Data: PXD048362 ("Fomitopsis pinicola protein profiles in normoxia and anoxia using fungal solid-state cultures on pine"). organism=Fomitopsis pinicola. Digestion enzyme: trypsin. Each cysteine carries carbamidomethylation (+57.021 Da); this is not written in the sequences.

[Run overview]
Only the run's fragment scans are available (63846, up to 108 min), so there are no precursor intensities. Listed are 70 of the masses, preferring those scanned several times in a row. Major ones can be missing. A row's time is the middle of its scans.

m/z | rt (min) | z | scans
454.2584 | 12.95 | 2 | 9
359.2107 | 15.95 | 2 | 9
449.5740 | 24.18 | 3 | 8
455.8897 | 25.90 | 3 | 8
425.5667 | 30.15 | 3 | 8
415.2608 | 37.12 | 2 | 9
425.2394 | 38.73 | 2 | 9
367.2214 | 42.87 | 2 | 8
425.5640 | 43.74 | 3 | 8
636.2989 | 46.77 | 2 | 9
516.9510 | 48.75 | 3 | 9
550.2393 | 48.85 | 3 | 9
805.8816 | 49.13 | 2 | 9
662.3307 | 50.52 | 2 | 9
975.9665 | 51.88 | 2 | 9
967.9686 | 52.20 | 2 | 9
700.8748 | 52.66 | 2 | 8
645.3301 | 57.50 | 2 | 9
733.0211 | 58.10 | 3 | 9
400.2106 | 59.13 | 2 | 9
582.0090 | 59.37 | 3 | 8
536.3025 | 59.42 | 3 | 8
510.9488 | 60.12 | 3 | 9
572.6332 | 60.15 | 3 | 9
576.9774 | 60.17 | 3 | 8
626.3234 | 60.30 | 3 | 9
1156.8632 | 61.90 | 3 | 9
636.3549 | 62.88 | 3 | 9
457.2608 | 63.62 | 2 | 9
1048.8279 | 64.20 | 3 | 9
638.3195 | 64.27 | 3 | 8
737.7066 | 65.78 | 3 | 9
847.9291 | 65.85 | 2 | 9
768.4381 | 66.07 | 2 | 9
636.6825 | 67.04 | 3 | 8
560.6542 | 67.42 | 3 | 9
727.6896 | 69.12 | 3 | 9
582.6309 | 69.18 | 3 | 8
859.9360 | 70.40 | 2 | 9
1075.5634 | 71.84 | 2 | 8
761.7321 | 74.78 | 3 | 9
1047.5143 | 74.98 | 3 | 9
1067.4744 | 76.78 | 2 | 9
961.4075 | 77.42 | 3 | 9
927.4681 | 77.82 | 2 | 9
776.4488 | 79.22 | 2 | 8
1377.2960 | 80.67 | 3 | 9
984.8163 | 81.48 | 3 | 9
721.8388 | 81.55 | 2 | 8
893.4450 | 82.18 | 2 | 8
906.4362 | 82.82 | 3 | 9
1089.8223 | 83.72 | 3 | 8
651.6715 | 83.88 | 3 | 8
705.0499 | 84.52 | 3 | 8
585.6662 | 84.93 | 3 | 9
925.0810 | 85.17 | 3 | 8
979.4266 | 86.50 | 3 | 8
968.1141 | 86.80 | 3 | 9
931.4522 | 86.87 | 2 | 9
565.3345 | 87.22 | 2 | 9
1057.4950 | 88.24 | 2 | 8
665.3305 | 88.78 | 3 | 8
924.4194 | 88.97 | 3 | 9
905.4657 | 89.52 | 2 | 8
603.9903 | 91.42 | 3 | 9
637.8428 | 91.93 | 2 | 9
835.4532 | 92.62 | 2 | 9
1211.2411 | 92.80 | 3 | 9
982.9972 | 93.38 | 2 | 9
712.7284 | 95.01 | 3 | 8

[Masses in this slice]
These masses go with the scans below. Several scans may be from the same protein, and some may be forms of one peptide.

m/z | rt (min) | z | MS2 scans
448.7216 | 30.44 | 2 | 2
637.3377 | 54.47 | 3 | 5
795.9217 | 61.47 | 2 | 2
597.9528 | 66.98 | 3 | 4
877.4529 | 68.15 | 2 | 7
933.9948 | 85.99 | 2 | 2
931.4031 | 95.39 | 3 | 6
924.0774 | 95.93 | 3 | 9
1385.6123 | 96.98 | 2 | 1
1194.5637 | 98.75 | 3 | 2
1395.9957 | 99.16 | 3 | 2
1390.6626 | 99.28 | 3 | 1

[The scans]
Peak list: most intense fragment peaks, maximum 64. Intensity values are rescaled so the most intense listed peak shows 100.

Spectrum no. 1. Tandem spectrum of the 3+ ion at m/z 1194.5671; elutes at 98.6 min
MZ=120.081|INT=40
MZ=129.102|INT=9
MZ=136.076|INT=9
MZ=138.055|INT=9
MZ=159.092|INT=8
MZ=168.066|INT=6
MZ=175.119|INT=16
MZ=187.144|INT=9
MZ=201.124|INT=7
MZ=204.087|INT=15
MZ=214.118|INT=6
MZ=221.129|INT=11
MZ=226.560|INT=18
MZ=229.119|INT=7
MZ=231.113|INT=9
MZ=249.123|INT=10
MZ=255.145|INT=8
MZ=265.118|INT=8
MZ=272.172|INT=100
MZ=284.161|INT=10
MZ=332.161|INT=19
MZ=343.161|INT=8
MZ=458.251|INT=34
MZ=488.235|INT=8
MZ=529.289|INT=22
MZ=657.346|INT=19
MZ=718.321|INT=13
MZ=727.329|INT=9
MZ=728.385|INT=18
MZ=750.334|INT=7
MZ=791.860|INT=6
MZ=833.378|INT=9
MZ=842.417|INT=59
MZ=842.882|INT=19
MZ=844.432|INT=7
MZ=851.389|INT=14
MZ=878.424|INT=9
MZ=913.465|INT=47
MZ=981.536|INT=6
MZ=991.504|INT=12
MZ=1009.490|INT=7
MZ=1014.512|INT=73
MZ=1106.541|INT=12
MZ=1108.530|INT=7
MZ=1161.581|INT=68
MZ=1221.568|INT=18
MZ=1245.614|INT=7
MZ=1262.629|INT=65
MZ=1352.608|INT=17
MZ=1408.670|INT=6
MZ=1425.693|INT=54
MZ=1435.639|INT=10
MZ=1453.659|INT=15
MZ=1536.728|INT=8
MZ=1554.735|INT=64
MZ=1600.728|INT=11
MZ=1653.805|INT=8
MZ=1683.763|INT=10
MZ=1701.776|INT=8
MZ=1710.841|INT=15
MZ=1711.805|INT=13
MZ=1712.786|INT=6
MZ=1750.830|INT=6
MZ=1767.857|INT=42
Best hit: LSTADFDKLDDMTFTIGGVEYTFTANAQAWPR [0.99]
Source protein: Peptidase A1 domain-containing protein (FOMPIDRAFT_1029561, S8FUX5, Fomitopsis schrenkii)
Peaks accounted for:
y1 175.119
y2 272.172
y3 458.251
y4 529.289
y5 657.346
y6 728.385
y8 913.465
y9 1014.512
y10 1161.581
y11 1262.629
y12 1425.693
y13 1554.735
y14 1653.805
y15 1710.841
y16 1767.857
b2 201.124
b5 488.235
b7 750.334
b8 878.424
b9 991.504
b10 1106.541
b11 1221.568
b12 1352.608
b13 1453.659
b13^2 727.329
b14 1600.728
b15 1701.776
b15^2 851.389
y2-17 255.145
y11-17 1245.614
y12-17 1408.670
y13-18 1536.728
y16-17 1750.830
b3-18 284.161
b13-18 1435.639
b13-18^2 718.321
b14-18^2 791.860
b15-18 1683.763
b15-17^2 842.882
int. GGV 214.118
int. TF-28 221.129
int. LD 229.119
int. TF-18 231.113
int. TF 249.123
int. YT 265.118
int. GGVE 343.161
imm F 120.081
imm Y 136.076
imm W 159.092

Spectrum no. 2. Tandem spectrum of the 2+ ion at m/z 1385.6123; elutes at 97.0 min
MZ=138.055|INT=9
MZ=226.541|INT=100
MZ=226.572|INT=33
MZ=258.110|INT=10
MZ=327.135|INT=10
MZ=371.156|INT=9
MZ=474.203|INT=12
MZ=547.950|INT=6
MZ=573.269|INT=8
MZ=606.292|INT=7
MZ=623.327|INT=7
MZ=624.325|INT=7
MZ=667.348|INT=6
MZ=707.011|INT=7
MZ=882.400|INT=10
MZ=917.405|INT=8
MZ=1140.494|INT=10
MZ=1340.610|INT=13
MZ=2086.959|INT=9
Best hit: YYFVYDAGSSQVGFATTQYTDATTN [0.60]
Source protein: Peptidase A1 domain-containing protein (FOMPIDRAFT_1029561, S8FUX5, Fomitopsis schrenkii), if the peptide is right
Peaks accounted for:
b2 327.135
b3 474.203
b4 573.269

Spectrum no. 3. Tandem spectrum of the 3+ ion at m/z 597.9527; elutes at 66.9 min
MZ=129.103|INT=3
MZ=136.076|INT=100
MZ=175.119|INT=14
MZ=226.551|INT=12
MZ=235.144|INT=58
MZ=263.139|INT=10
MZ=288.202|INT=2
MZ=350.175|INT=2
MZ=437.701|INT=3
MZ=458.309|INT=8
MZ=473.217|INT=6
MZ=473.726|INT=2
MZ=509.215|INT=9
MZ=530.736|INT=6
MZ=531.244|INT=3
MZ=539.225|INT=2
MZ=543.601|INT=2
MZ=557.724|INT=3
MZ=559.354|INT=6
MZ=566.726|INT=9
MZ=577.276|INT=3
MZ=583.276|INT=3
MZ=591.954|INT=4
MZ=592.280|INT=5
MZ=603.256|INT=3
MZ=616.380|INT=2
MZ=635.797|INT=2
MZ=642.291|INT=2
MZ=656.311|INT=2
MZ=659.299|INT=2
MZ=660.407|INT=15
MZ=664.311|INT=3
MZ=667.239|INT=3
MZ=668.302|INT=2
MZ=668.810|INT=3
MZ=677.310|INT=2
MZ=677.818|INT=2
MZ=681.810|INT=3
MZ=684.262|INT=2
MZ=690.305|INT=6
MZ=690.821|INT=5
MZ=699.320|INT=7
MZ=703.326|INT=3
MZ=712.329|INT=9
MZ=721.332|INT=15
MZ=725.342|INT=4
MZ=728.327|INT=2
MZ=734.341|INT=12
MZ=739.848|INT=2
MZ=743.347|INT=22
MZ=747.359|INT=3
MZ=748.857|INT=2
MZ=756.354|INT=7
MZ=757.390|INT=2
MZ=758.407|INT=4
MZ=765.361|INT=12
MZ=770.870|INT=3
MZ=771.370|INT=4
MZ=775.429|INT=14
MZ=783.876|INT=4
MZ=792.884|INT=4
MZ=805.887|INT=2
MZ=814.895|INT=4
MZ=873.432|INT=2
Best hit: YVSATGATLDDTTGLLR, carrying a calcium ion in place of two protons (+37.947 Da) at an undetermined site [0.85]
Source protein: Peptidase A1 domain-containing protein (FOMPIDRAFT_1029561, S8FUX5, Fomitopsis schrenkii)
Peaks accounted for:
y1 175.119
y2 288.202
y4 458.309
y5 559.354
y6 660.407
y12^2 635.797
y15^2 765.361
y16^2 814.895
y16^3 543.601
b2 263.139
b3 350.175
y13-17^2 677.818
y15-18^2 756.354
y16-18^2 805.887
a2 235.144
parent-18^3 591.954
parent-17^3 592.280
imm Y 136.076

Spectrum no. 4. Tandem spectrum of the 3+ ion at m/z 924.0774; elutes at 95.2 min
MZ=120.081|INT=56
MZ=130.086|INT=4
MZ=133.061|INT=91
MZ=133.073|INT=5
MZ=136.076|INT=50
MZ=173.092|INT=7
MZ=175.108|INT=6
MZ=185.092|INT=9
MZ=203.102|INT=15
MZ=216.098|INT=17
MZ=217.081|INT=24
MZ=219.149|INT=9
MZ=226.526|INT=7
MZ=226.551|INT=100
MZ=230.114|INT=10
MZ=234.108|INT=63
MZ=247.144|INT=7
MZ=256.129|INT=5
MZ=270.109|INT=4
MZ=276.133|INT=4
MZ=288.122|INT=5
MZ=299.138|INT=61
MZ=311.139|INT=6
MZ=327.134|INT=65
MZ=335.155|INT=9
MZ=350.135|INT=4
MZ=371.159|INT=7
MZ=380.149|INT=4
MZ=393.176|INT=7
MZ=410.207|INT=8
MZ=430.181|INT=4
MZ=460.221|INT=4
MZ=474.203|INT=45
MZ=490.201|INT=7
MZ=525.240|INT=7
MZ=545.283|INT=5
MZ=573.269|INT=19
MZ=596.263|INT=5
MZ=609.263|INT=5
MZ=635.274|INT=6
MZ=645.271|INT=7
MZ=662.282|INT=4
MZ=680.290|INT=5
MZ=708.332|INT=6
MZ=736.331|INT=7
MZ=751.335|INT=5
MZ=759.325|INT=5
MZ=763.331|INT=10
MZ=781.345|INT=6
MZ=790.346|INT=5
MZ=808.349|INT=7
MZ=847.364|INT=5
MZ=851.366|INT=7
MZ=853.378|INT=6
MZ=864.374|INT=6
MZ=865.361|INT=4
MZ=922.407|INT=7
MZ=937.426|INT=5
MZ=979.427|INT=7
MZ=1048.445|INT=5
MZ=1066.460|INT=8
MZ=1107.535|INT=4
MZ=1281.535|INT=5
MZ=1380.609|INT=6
Best hit: YYFVYDAGSSQVGFATTQYTDATTN [0.99]
Source protein: Peptidase A1 domain-containing protein (FOMPIDRAFT_1029561, S8FUX5, Fomitopsis schrenkii)
Peaks accounted for:
y1 133.061
y2 234.108
y3 335.155
b2 327.134
b3 474.203
b4 573.269
b5 736.331
b6 851.366
b7 922.407
b8 979.427
b9 1066.460
b11 1281.535
b12 1380.609
y2-18 216.098
y2-17 217.081
b9-18 1048.445
a2 299.138
int. AT 173.092
int. TT-28 175.108
int. TT-18 185.092
int. TT 203.102
int. FV-28 219.149
int. TQ 230.114
int. FV 247.144
int. TDA-18 270.109
int. GFA 276.133
int. TDA 288.122
int. YF 311.139
int. YDA 350.135
int. TQY 393.176
int. YFV 410.207
imm F 120.081
imm Y 136.076

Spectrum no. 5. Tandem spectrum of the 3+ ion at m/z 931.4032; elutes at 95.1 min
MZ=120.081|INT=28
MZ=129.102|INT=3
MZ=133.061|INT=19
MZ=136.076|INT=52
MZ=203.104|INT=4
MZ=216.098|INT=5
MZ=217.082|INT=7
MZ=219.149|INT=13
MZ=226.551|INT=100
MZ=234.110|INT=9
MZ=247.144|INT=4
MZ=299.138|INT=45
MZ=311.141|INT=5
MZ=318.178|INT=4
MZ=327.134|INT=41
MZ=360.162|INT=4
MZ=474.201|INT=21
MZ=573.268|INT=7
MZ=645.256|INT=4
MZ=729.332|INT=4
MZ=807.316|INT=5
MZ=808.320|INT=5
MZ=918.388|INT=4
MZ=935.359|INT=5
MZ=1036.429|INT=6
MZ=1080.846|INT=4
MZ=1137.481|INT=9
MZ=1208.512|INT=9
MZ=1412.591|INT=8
Best hit: YYFVYDAGSSQVGFATTQYTDATTN + a sodium ion in place of a proton (+21.982 Da) (site open) [0.40]
Source protein: Peptidase A1 domain-containing protein (FOMPIDRAFT_1029561, S8FUX5, Fomitopsis schrenkii), if the peptide is right
Peaks accounted for:
y1 133.061
y2 234.110
y7 807.316
y8 935.359
y9 1036.429
y10 1137.481
y11 1208.512
y13 1412.591
b2 327.134
b3 474.201
b4 573.268
y2-18 216.098
y2-17 217.082
a2 299.138
int. TT 203.104
int. FV-28 219.149
int. FV 247.144
int. YF 311.141
imm F 120.081
imm Y 136.076

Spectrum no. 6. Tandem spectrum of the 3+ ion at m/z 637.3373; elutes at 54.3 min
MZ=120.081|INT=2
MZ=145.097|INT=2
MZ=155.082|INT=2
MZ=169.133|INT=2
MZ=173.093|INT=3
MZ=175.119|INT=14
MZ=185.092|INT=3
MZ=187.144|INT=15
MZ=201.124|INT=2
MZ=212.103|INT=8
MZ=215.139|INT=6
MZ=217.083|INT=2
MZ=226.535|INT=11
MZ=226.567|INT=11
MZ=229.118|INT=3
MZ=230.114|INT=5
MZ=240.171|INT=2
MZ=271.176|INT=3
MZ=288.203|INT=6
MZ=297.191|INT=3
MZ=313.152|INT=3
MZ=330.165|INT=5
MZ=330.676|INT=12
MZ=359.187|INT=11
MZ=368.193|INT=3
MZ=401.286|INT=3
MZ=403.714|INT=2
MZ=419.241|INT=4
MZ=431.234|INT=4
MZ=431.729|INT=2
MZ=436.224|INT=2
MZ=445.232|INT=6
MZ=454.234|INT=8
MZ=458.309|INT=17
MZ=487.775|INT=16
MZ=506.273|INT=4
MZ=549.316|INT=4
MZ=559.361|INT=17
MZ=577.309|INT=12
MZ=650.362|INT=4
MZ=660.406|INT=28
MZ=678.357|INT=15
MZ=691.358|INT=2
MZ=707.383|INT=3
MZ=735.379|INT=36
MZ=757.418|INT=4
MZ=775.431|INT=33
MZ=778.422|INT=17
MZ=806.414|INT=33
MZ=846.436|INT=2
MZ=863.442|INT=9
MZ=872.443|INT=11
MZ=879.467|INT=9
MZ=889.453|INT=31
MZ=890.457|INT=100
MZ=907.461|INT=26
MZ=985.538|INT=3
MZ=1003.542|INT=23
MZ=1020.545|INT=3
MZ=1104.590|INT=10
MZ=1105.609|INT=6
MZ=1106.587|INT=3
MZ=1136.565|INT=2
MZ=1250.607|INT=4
Relative to scan 3, the neutral mass is about 118.15 Da heavier. Shared peaks include scan 3's y1, y2, y4, y5 and y6.
Best hit: RYVSATGATLDDTTGLLR [0.99]
Source protein: Peptidase A1 domain-containing protein (FOMPIDRAFT_1029561, S8FUX5, Fomitopsis schrenkii)
Peaks accounted for:
y1 175.119
y2 288.203
y3 401.286
y4 458.309
y5 559.361
y6 660.406
y7 775.431
y8 890.457
y9 1003.542
y10 1104.590
b3 419.241
b4 506.273
b5 577.309
b6 678.357
b7 735.379
b7^2 368.193
b8 806.414
b8^2 403.714
b9 907.461
b9^2 454.234
b10 1020.545
b12 1250.607
y2-17 271.176
y7-18 757.418
y8-18 872.443
y9-18 985.538
b6-18^2 330.676
b7-18^2 359.187
b9-18 889.453
b9-18^2 445.232
a5 549.316
a6 650.362
a7 707.383
a8 778.422
a9 879.467
int. AT-28 145.097
int. AT-18 155.082
int. AT 173.093
int. TL-28 187.144
int. LD-28 201.124
int. ATG-18 212.103
int. TL 215.139
int. DT 217.083
int. LD 229.118
int. ATG 230.114
int. TLD 330.165

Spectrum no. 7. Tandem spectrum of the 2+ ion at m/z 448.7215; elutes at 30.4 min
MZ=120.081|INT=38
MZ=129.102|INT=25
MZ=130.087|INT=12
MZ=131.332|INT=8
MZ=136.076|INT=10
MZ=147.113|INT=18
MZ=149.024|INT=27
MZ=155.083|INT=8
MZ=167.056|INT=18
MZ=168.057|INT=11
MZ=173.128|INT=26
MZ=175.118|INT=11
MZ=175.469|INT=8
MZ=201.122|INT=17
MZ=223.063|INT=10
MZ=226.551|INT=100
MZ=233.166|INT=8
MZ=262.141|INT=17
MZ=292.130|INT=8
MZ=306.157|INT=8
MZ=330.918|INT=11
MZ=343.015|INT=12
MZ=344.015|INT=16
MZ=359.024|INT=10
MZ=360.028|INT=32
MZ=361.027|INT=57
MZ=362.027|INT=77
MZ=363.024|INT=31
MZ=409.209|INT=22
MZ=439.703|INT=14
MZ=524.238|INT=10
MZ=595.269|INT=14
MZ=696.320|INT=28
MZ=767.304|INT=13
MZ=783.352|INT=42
Best hit: LSTADFDK [0.99]
Source protein: Peptidase A1 domain-containing protein (FOMPIDRAFT_1029561, S8FUX5, Fomitopsis schrenkii)
Peaks accounted for:
y1 147.113
y2 262.141
y3 409.209
y4 524.238
y5 595.269
y6 696.320
y7 783.352
b2 201.122
y1-18 129.102
y1-17 130.087
a2 173.128
imm F 120.081

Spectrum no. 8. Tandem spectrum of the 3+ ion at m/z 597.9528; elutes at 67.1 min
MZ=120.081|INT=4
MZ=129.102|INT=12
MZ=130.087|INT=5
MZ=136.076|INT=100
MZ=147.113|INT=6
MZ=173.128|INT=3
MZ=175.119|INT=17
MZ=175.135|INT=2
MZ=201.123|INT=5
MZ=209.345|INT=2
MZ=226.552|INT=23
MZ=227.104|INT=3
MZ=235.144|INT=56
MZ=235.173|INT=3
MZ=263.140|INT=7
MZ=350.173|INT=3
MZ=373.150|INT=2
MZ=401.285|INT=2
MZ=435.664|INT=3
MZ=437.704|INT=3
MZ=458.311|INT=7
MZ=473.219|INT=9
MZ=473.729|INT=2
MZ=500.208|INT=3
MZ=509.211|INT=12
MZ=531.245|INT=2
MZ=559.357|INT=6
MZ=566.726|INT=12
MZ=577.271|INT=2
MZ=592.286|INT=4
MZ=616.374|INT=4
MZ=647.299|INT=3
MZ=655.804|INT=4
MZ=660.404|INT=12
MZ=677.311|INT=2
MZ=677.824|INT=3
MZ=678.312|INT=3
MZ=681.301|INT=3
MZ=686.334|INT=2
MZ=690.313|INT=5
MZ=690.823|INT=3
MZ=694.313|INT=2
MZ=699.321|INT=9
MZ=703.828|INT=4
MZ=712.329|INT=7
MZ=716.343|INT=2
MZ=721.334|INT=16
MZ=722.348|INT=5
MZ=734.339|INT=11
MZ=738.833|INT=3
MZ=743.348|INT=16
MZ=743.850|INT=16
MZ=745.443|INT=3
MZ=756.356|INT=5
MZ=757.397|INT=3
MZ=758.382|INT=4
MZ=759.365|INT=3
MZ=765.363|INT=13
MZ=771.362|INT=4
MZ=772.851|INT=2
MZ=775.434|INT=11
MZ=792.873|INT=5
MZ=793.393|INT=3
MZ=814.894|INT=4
Same precursor as scan 3 and at about the same time. A modification may sit on another residue here, which would move the fragments between the two sites. The peaks in common include scan 3's b2, b3, y1, y4, y5, y6, y15^2 and y16^2.
Best hit: YVSATGATLDDTTGLLR with a calcium ion in place of two protons (+37.947 Da); the site is not settled [0.90]
Source protein: Peptidase A1 domain-containing protein (FOMPIDRAFT_1029561, S8FUX5, Fomitopsis schrenkii)
Peaks accounted for:
y1 175.119
y3 401.285
y4 458.311
y5 559.357
y6 660.404
y7 775.434
y13^2 686.334
y15^2 765.363
y16^2 814.894
b2 263.140
b3 350.173
y15-18^2 756.356
a2 235.144
parent-17^3 592.286
imm Y 136.076

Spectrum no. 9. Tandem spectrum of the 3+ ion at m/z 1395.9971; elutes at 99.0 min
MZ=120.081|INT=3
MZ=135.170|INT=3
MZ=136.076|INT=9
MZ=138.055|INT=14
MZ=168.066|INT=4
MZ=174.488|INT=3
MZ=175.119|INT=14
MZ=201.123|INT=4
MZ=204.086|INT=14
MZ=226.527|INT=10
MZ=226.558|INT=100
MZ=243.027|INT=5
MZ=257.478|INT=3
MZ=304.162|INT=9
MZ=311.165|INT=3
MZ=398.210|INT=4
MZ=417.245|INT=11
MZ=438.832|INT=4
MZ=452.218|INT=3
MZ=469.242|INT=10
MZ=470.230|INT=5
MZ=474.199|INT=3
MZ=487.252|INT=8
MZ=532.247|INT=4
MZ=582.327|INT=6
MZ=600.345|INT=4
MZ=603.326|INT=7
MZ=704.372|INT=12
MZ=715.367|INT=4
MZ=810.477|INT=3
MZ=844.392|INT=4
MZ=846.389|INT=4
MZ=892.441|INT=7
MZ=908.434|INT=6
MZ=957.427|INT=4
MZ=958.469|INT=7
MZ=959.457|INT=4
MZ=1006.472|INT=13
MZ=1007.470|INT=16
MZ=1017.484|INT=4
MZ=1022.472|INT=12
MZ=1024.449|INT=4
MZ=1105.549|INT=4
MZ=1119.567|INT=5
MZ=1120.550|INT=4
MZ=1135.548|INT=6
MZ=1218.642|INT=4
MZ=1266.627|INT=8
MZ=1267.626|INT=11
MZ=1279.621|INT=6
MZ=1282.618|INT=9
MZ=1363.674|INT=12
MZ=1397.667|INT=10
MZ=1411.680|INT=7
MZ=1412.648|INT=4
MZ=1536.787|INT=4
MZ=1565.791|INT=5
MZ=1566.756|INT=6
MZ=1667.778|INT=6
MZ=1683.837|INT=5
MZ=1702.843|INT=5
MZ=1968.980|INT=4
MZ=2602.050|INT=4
Best hit: SLNTAIGGSTDYVYLVVSDM(+15.99)GSSGETGLEFINGMTWLER [0.65]; or SLNTAIGGSTDYVYLVVSDMGSSGETGLEFINGM(+15.99)TWLER [0.25]
Too few site-determining ions to place the modification firmly.
Source protein: Peptidase A1 domain-containing protein (FOMPIDRAFT_1029561, S8FUX5, Fomitopsis schrenkii)
Fragments explained for the first candidate:
y1 175.119
y2 304.162
y3 417.245
y4 603.326
y5 704.372
y7 892.441
y8 1006.472
y9 1119.567
y10 1266.627
y13 1565.791
b2 201.123
b5 487.252
b6 600.345
b11 1017.484
b13 1279.621
b4-18 398.210
b5-18 469.242
b5-17 470.230
b6-18 582.327
imm F 120.081
imm Y 136.076
y8 13C 1007.470
y10 13C 1267.626

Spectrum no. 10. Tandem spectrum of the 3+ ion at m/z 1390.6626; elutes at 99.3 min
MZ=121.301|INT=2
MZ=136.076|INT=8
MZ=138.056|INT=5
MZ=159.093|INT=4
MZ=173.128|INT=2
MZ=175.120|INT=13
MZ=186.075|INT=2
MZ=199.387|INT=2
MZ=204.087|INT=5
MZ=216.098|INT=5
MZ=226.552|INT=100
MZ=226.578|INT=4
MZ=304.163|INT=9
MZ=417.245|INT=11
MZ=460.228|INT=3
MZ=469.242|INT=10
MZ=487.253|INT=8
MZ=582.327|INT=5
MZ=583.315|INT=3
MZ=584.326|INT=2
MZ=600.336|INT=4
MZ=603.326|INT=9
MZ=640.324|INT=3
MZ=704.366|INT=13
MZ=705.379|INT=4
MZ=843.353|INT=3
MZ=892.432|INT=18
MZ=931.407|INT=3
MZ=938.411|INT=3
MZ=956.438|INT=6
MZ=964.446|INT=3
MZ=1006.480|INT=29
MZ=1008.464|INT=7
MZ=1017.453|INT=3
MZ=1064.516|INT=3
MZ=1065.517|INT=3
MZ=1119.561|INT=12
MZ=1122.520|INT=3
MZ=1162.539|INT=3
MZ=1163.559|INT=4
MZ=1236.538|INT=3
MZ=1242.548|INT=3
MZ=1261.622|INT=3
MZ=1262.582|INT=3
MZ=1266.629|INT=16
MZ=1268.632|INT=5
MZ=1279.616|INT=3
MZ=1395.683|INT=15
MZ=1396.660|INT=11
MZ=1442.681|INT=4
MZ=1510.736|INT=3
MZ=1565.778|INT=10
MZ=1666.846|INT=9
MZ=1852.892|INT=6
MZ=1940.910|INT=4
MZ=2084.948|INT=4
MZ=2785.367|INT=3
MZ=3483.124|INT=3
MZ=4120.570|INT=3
Best hit: SLNTAIGGSTDYVYLVVSDMGSSGETGLEFINGMTWLER [0.90]
Source protein: Peptidase A1 domain-containing protein (FOMPIDRAFT_1029561, S8FUX5, Fomitopsis schrenkii)
Peaks accounted for:
y1 175.120
y2 304.163
y3 417.245
y4 603.326
y5 704.366
y7 892.432
y8 1006.480
y9 1119.561
y10 1266.629
y11 1395.683
y13 1565.778
y14 1666.846
y16 1852.892
b5 487.253
b6 600.336
b13 1279.616
b14 1442.681
b5-18 469.242
b6-18 582.327
b6-17 583.315
b7-17 640.324
b12-18 1162.539
b13-18 1261.622
b13-17 1262.582
a2 173.128
int. NT 216.098
imm Y 136.076
imm W 159.093

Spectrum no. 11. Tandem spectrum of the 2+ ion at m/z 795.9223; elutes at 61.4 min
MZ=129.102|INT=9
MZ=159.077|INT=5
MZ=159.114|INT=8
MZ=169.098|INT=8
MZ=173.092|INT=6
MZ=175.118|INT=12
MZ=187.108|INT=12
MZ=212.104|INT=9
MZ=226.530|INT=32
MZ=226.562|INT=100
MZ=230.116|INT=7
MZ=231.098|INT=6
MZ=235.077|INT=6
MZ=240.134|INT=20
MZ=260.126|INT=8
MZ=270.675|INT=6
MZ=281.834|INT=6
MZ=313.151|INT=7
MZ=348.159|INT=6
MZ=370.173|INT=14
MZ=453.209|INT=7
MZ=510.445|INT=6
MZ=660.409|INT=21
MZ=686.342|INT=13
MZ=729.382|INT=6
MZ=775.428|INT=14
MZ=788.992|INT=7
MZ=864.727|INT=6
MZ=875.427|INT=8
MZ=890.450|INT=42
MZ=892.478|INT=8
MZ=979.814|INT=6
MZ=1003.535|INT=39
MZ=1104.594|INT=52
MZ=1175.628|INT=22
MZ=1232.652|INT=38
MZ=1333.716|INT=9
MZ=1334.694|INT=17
Against scan 6, the neutral mass is about 319.16 Da lighter. Shared peaks include that scan's y1, y6, y7, y8, y9 and y10. Moved by the same mass: that scan's b4 to 187.108 (b2 here).
Best hit: VSATGATLDDTTGLLR [0.99]
Source protein: Peptidase A1 domain-containing protein (FOMPIDRAFT_1029561, S8FUX5, Fomitopsis schrenkii)
Peaks accounted for:
y1 175.118
y6 660.409
y7 775.428
y8 890.450
y9 1003.535
y10 1104.594
y11 1175.628
y12 1232.652
y13 1333.716
b2 187.108
b2-18 169.098
b3-18 240.134
a2 159.114
int. SA 159.077
int. AT 173.092
int. ATG-18 212.104
int. ATG 230.116
int. SAT 260.126

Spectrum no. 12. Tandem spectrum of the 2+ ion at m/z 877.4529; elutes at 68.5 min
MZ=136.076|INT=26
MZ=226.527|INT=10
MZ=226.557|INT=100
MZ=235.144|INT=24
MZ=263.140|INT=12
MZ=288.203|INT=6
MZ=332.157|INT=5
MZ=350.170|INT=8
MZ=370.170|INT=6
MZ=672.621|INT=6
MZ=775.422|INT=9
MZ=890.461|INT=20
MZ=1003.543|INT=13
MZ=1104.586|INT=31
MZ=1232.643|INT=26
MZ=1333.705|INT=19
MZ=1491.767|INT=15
Relative to scan 3, the neutral mass is about 37.95 Da lighter. The peaks in common include that scan's b2, b3 and y2.
Best hit: YVSATGATLDDTTGLLR [0.99]
Source protein: Peptidase A1 domain-containing protein (FOMPIDRAFT_1029561, S8FUX5, Fomitopsis schrenkii)
Peaks accounted for:
y2 288.203
y7 775.422
y8 890.461
y9 1003.543
y10 1104.586
y12 1232.643
y13 1333.705
y15 1491.767
b2 263.140
b3 350.170
b3-18 332.157
a2 235.144
imm Y 136.076

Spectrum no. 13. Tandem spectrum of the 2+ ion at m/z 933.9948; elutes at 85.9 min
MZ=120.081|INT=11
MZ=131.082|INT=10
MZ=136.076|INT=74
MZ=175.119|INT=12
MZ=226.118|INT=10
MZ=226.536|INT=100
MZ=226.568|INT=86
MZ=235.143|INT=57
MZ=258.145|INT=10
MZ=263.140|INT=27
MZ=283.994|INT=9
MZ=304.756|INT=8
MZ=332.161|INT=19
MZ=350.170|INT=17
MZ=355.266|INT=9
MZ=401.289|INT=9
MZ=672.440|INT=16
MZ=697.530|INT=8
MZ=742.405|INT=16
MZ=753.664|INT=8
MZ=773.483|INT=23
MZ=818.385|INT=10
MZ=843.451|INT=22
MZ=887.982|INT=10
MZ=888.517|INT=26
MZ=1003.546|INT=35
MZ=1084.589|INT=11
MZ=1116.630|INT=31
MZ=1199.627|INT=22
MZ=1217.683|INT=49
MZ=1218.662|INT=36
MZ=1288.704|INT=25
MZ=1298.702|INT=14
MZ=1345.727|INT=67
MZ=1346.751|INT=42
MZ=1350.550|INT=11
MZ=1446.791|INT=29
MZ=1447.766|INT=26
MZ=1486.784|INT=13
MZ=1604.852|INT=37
Relative to scan 12, the neutral mass is about 113.08 Da heavier. Recurring here: that scan's b2 and b3. Moved by the same mass: that scan's y2 to 401.289 (y3 here), y7 to 888.517 (y8 here), y8 to 1003.546 (y9 here), y9 to 1116.630 (y10 here), y10 to 1217.683 (y11 here).
Best hit: YVSATGATLDDTTGLLRL [0.99]
Source protein: Peptidase A1 domain-containing protein (FOMPIDRAFT_1029561, S8FUX5, Fomitopsis schrenkii)
Peaks accounted for:
y3 401.289
y6 672.440
y7 773.483
y8 888.517
y9 1003.546
y10 1116.630
y11 1217.683
y12 1288.704
y13 1345.727
y14 1446.791
y16 1604.852
b2 263.140
b3 350.170
y17-18^2 843.451
b3-18 332.161
a2 235.143
int. VSA 258.145
imm Y 136.076

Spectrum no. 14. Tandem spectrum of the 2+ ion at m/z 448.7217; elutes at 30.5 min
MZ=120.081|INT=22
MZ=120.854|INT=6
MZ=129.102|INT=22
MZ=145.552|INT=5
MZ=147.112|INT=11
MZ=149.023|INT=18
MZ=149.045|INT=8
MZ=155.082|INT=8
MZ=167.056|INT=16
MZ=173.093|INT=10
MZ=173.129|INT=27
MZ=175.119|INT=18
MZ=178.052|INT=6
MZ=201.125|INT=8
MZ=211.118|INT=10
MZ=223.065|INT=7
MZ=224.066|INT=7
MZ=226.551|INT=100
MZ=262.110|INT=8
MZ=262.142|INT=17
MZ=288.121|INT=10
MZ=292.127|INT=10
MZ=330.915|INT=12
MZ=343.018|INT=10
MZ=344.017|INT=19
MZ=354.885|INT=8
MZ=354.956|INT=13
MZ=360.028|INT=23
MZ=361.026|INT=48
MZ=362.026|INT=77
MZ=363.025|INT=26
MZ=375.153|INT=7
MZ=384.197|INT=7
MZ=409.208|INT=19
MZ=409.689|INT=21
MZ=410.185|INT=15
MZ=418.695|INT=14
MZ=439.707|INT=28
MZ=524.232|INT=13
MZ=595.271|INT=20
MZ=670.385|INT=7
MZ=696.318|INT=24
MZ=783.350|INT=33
Same precursor as scan 7 and at about the same time. The peaks in common include scan 7's b2, y1, y2, y3, y4, y5, y6 and y7.
Best hit: LSTADFDK [0.99]
Source protein: Peptidase A1 domain-containing protein (FOMPIDRAFT_1029561, S8FUX5, Fomitopsis schrenkii)
Peaks accounted for:
y1 147.112
y2 262.142
y3 409.208
y4 524.232
y5 595.271
y6 696.318
y7 783.350
b2 201.125
y1-18 129.102
a2 173.129
int. TAD 288.121
int. STAD 375.153
imm F 120.081

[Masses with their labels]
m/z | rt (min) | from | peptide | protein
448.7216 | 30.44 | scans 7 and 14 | LSTADFDK | Peptidase A1 domain-containing protein (S8FUX5)
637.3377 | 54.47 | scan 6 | RYVSATGATLDDTTGLLR | Peptidase A1 domain-containing protein (S8FUX5)
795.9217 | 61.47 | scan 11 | VSATGATLDDTTGLLR | Peptidase A1 domain-containing protein (S8FUX5)
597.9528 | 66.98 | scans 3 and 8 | YVSATGATLDDTTGLLR plus a calcium ion in place of two protons (+37.947 Da), site not determined | Peptidase A1 domain-containing protein (S8FUX5)
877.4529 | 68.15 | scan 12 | YVSATGATLDDTTGLLR | Peptidase A1 domain-containing protein (S8FUX5)
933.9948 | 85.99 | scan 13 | YVSATGATLDDTTGLLRL | Peptidase A1 domain-containing protein (S8FUX5)
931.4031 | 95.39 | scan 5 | YYFVYDAGSSQVGFATTQYTDATTN + a sodium ion in place of a proton (+21.982 Da) (site open) (only a guess) | Peptidase A1 domain-containing protein (S8FUX5), if the peptide is right
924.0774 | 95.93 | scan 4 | YYFVYDAGSSQVGFATTQYTDATTN | Peptidase A1 domain-containing protein (S8FUX5)
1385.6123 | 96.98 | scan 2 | YYFVYDAGSSQVGFATTQYTDATTN (uncertain) | Peptidase A1 domain-containing protein (S8FUX5), if the peptide is right
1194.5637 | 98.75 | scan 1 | LSTADFDKLDDMTFTIGGVEYTFTANAQAWPR | Peptidase A1 domain-containing protein (S8FUX5)
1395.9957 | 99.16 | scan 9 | SLNTAIGGSTDYVYLVVSDM(+15.99)GSSGETGLEFINGMTWLER (site uncertain) | Peptidase A1 domain-containing protein (S8FUX5)
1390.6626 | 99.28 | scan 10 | SLNTAIGGSTDYVYLVVSDMGSSGETGLEFINGMTWLER | Peptidase A1 domain-containing protein (S8FUX5)

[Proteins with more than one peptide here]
- Scans 1, 3, 4, 6, 7, 8, 9, 10, 11, 12, 13 and 14: 8 peptides of Peptidase A1 domain-containing protein (FOMPIDRAFT_1029561, S8FUX5, Fomitopsis schrenkii). These scans cover residues 309-422 of its 422 residues. Scans 2 and 5 may belong here too.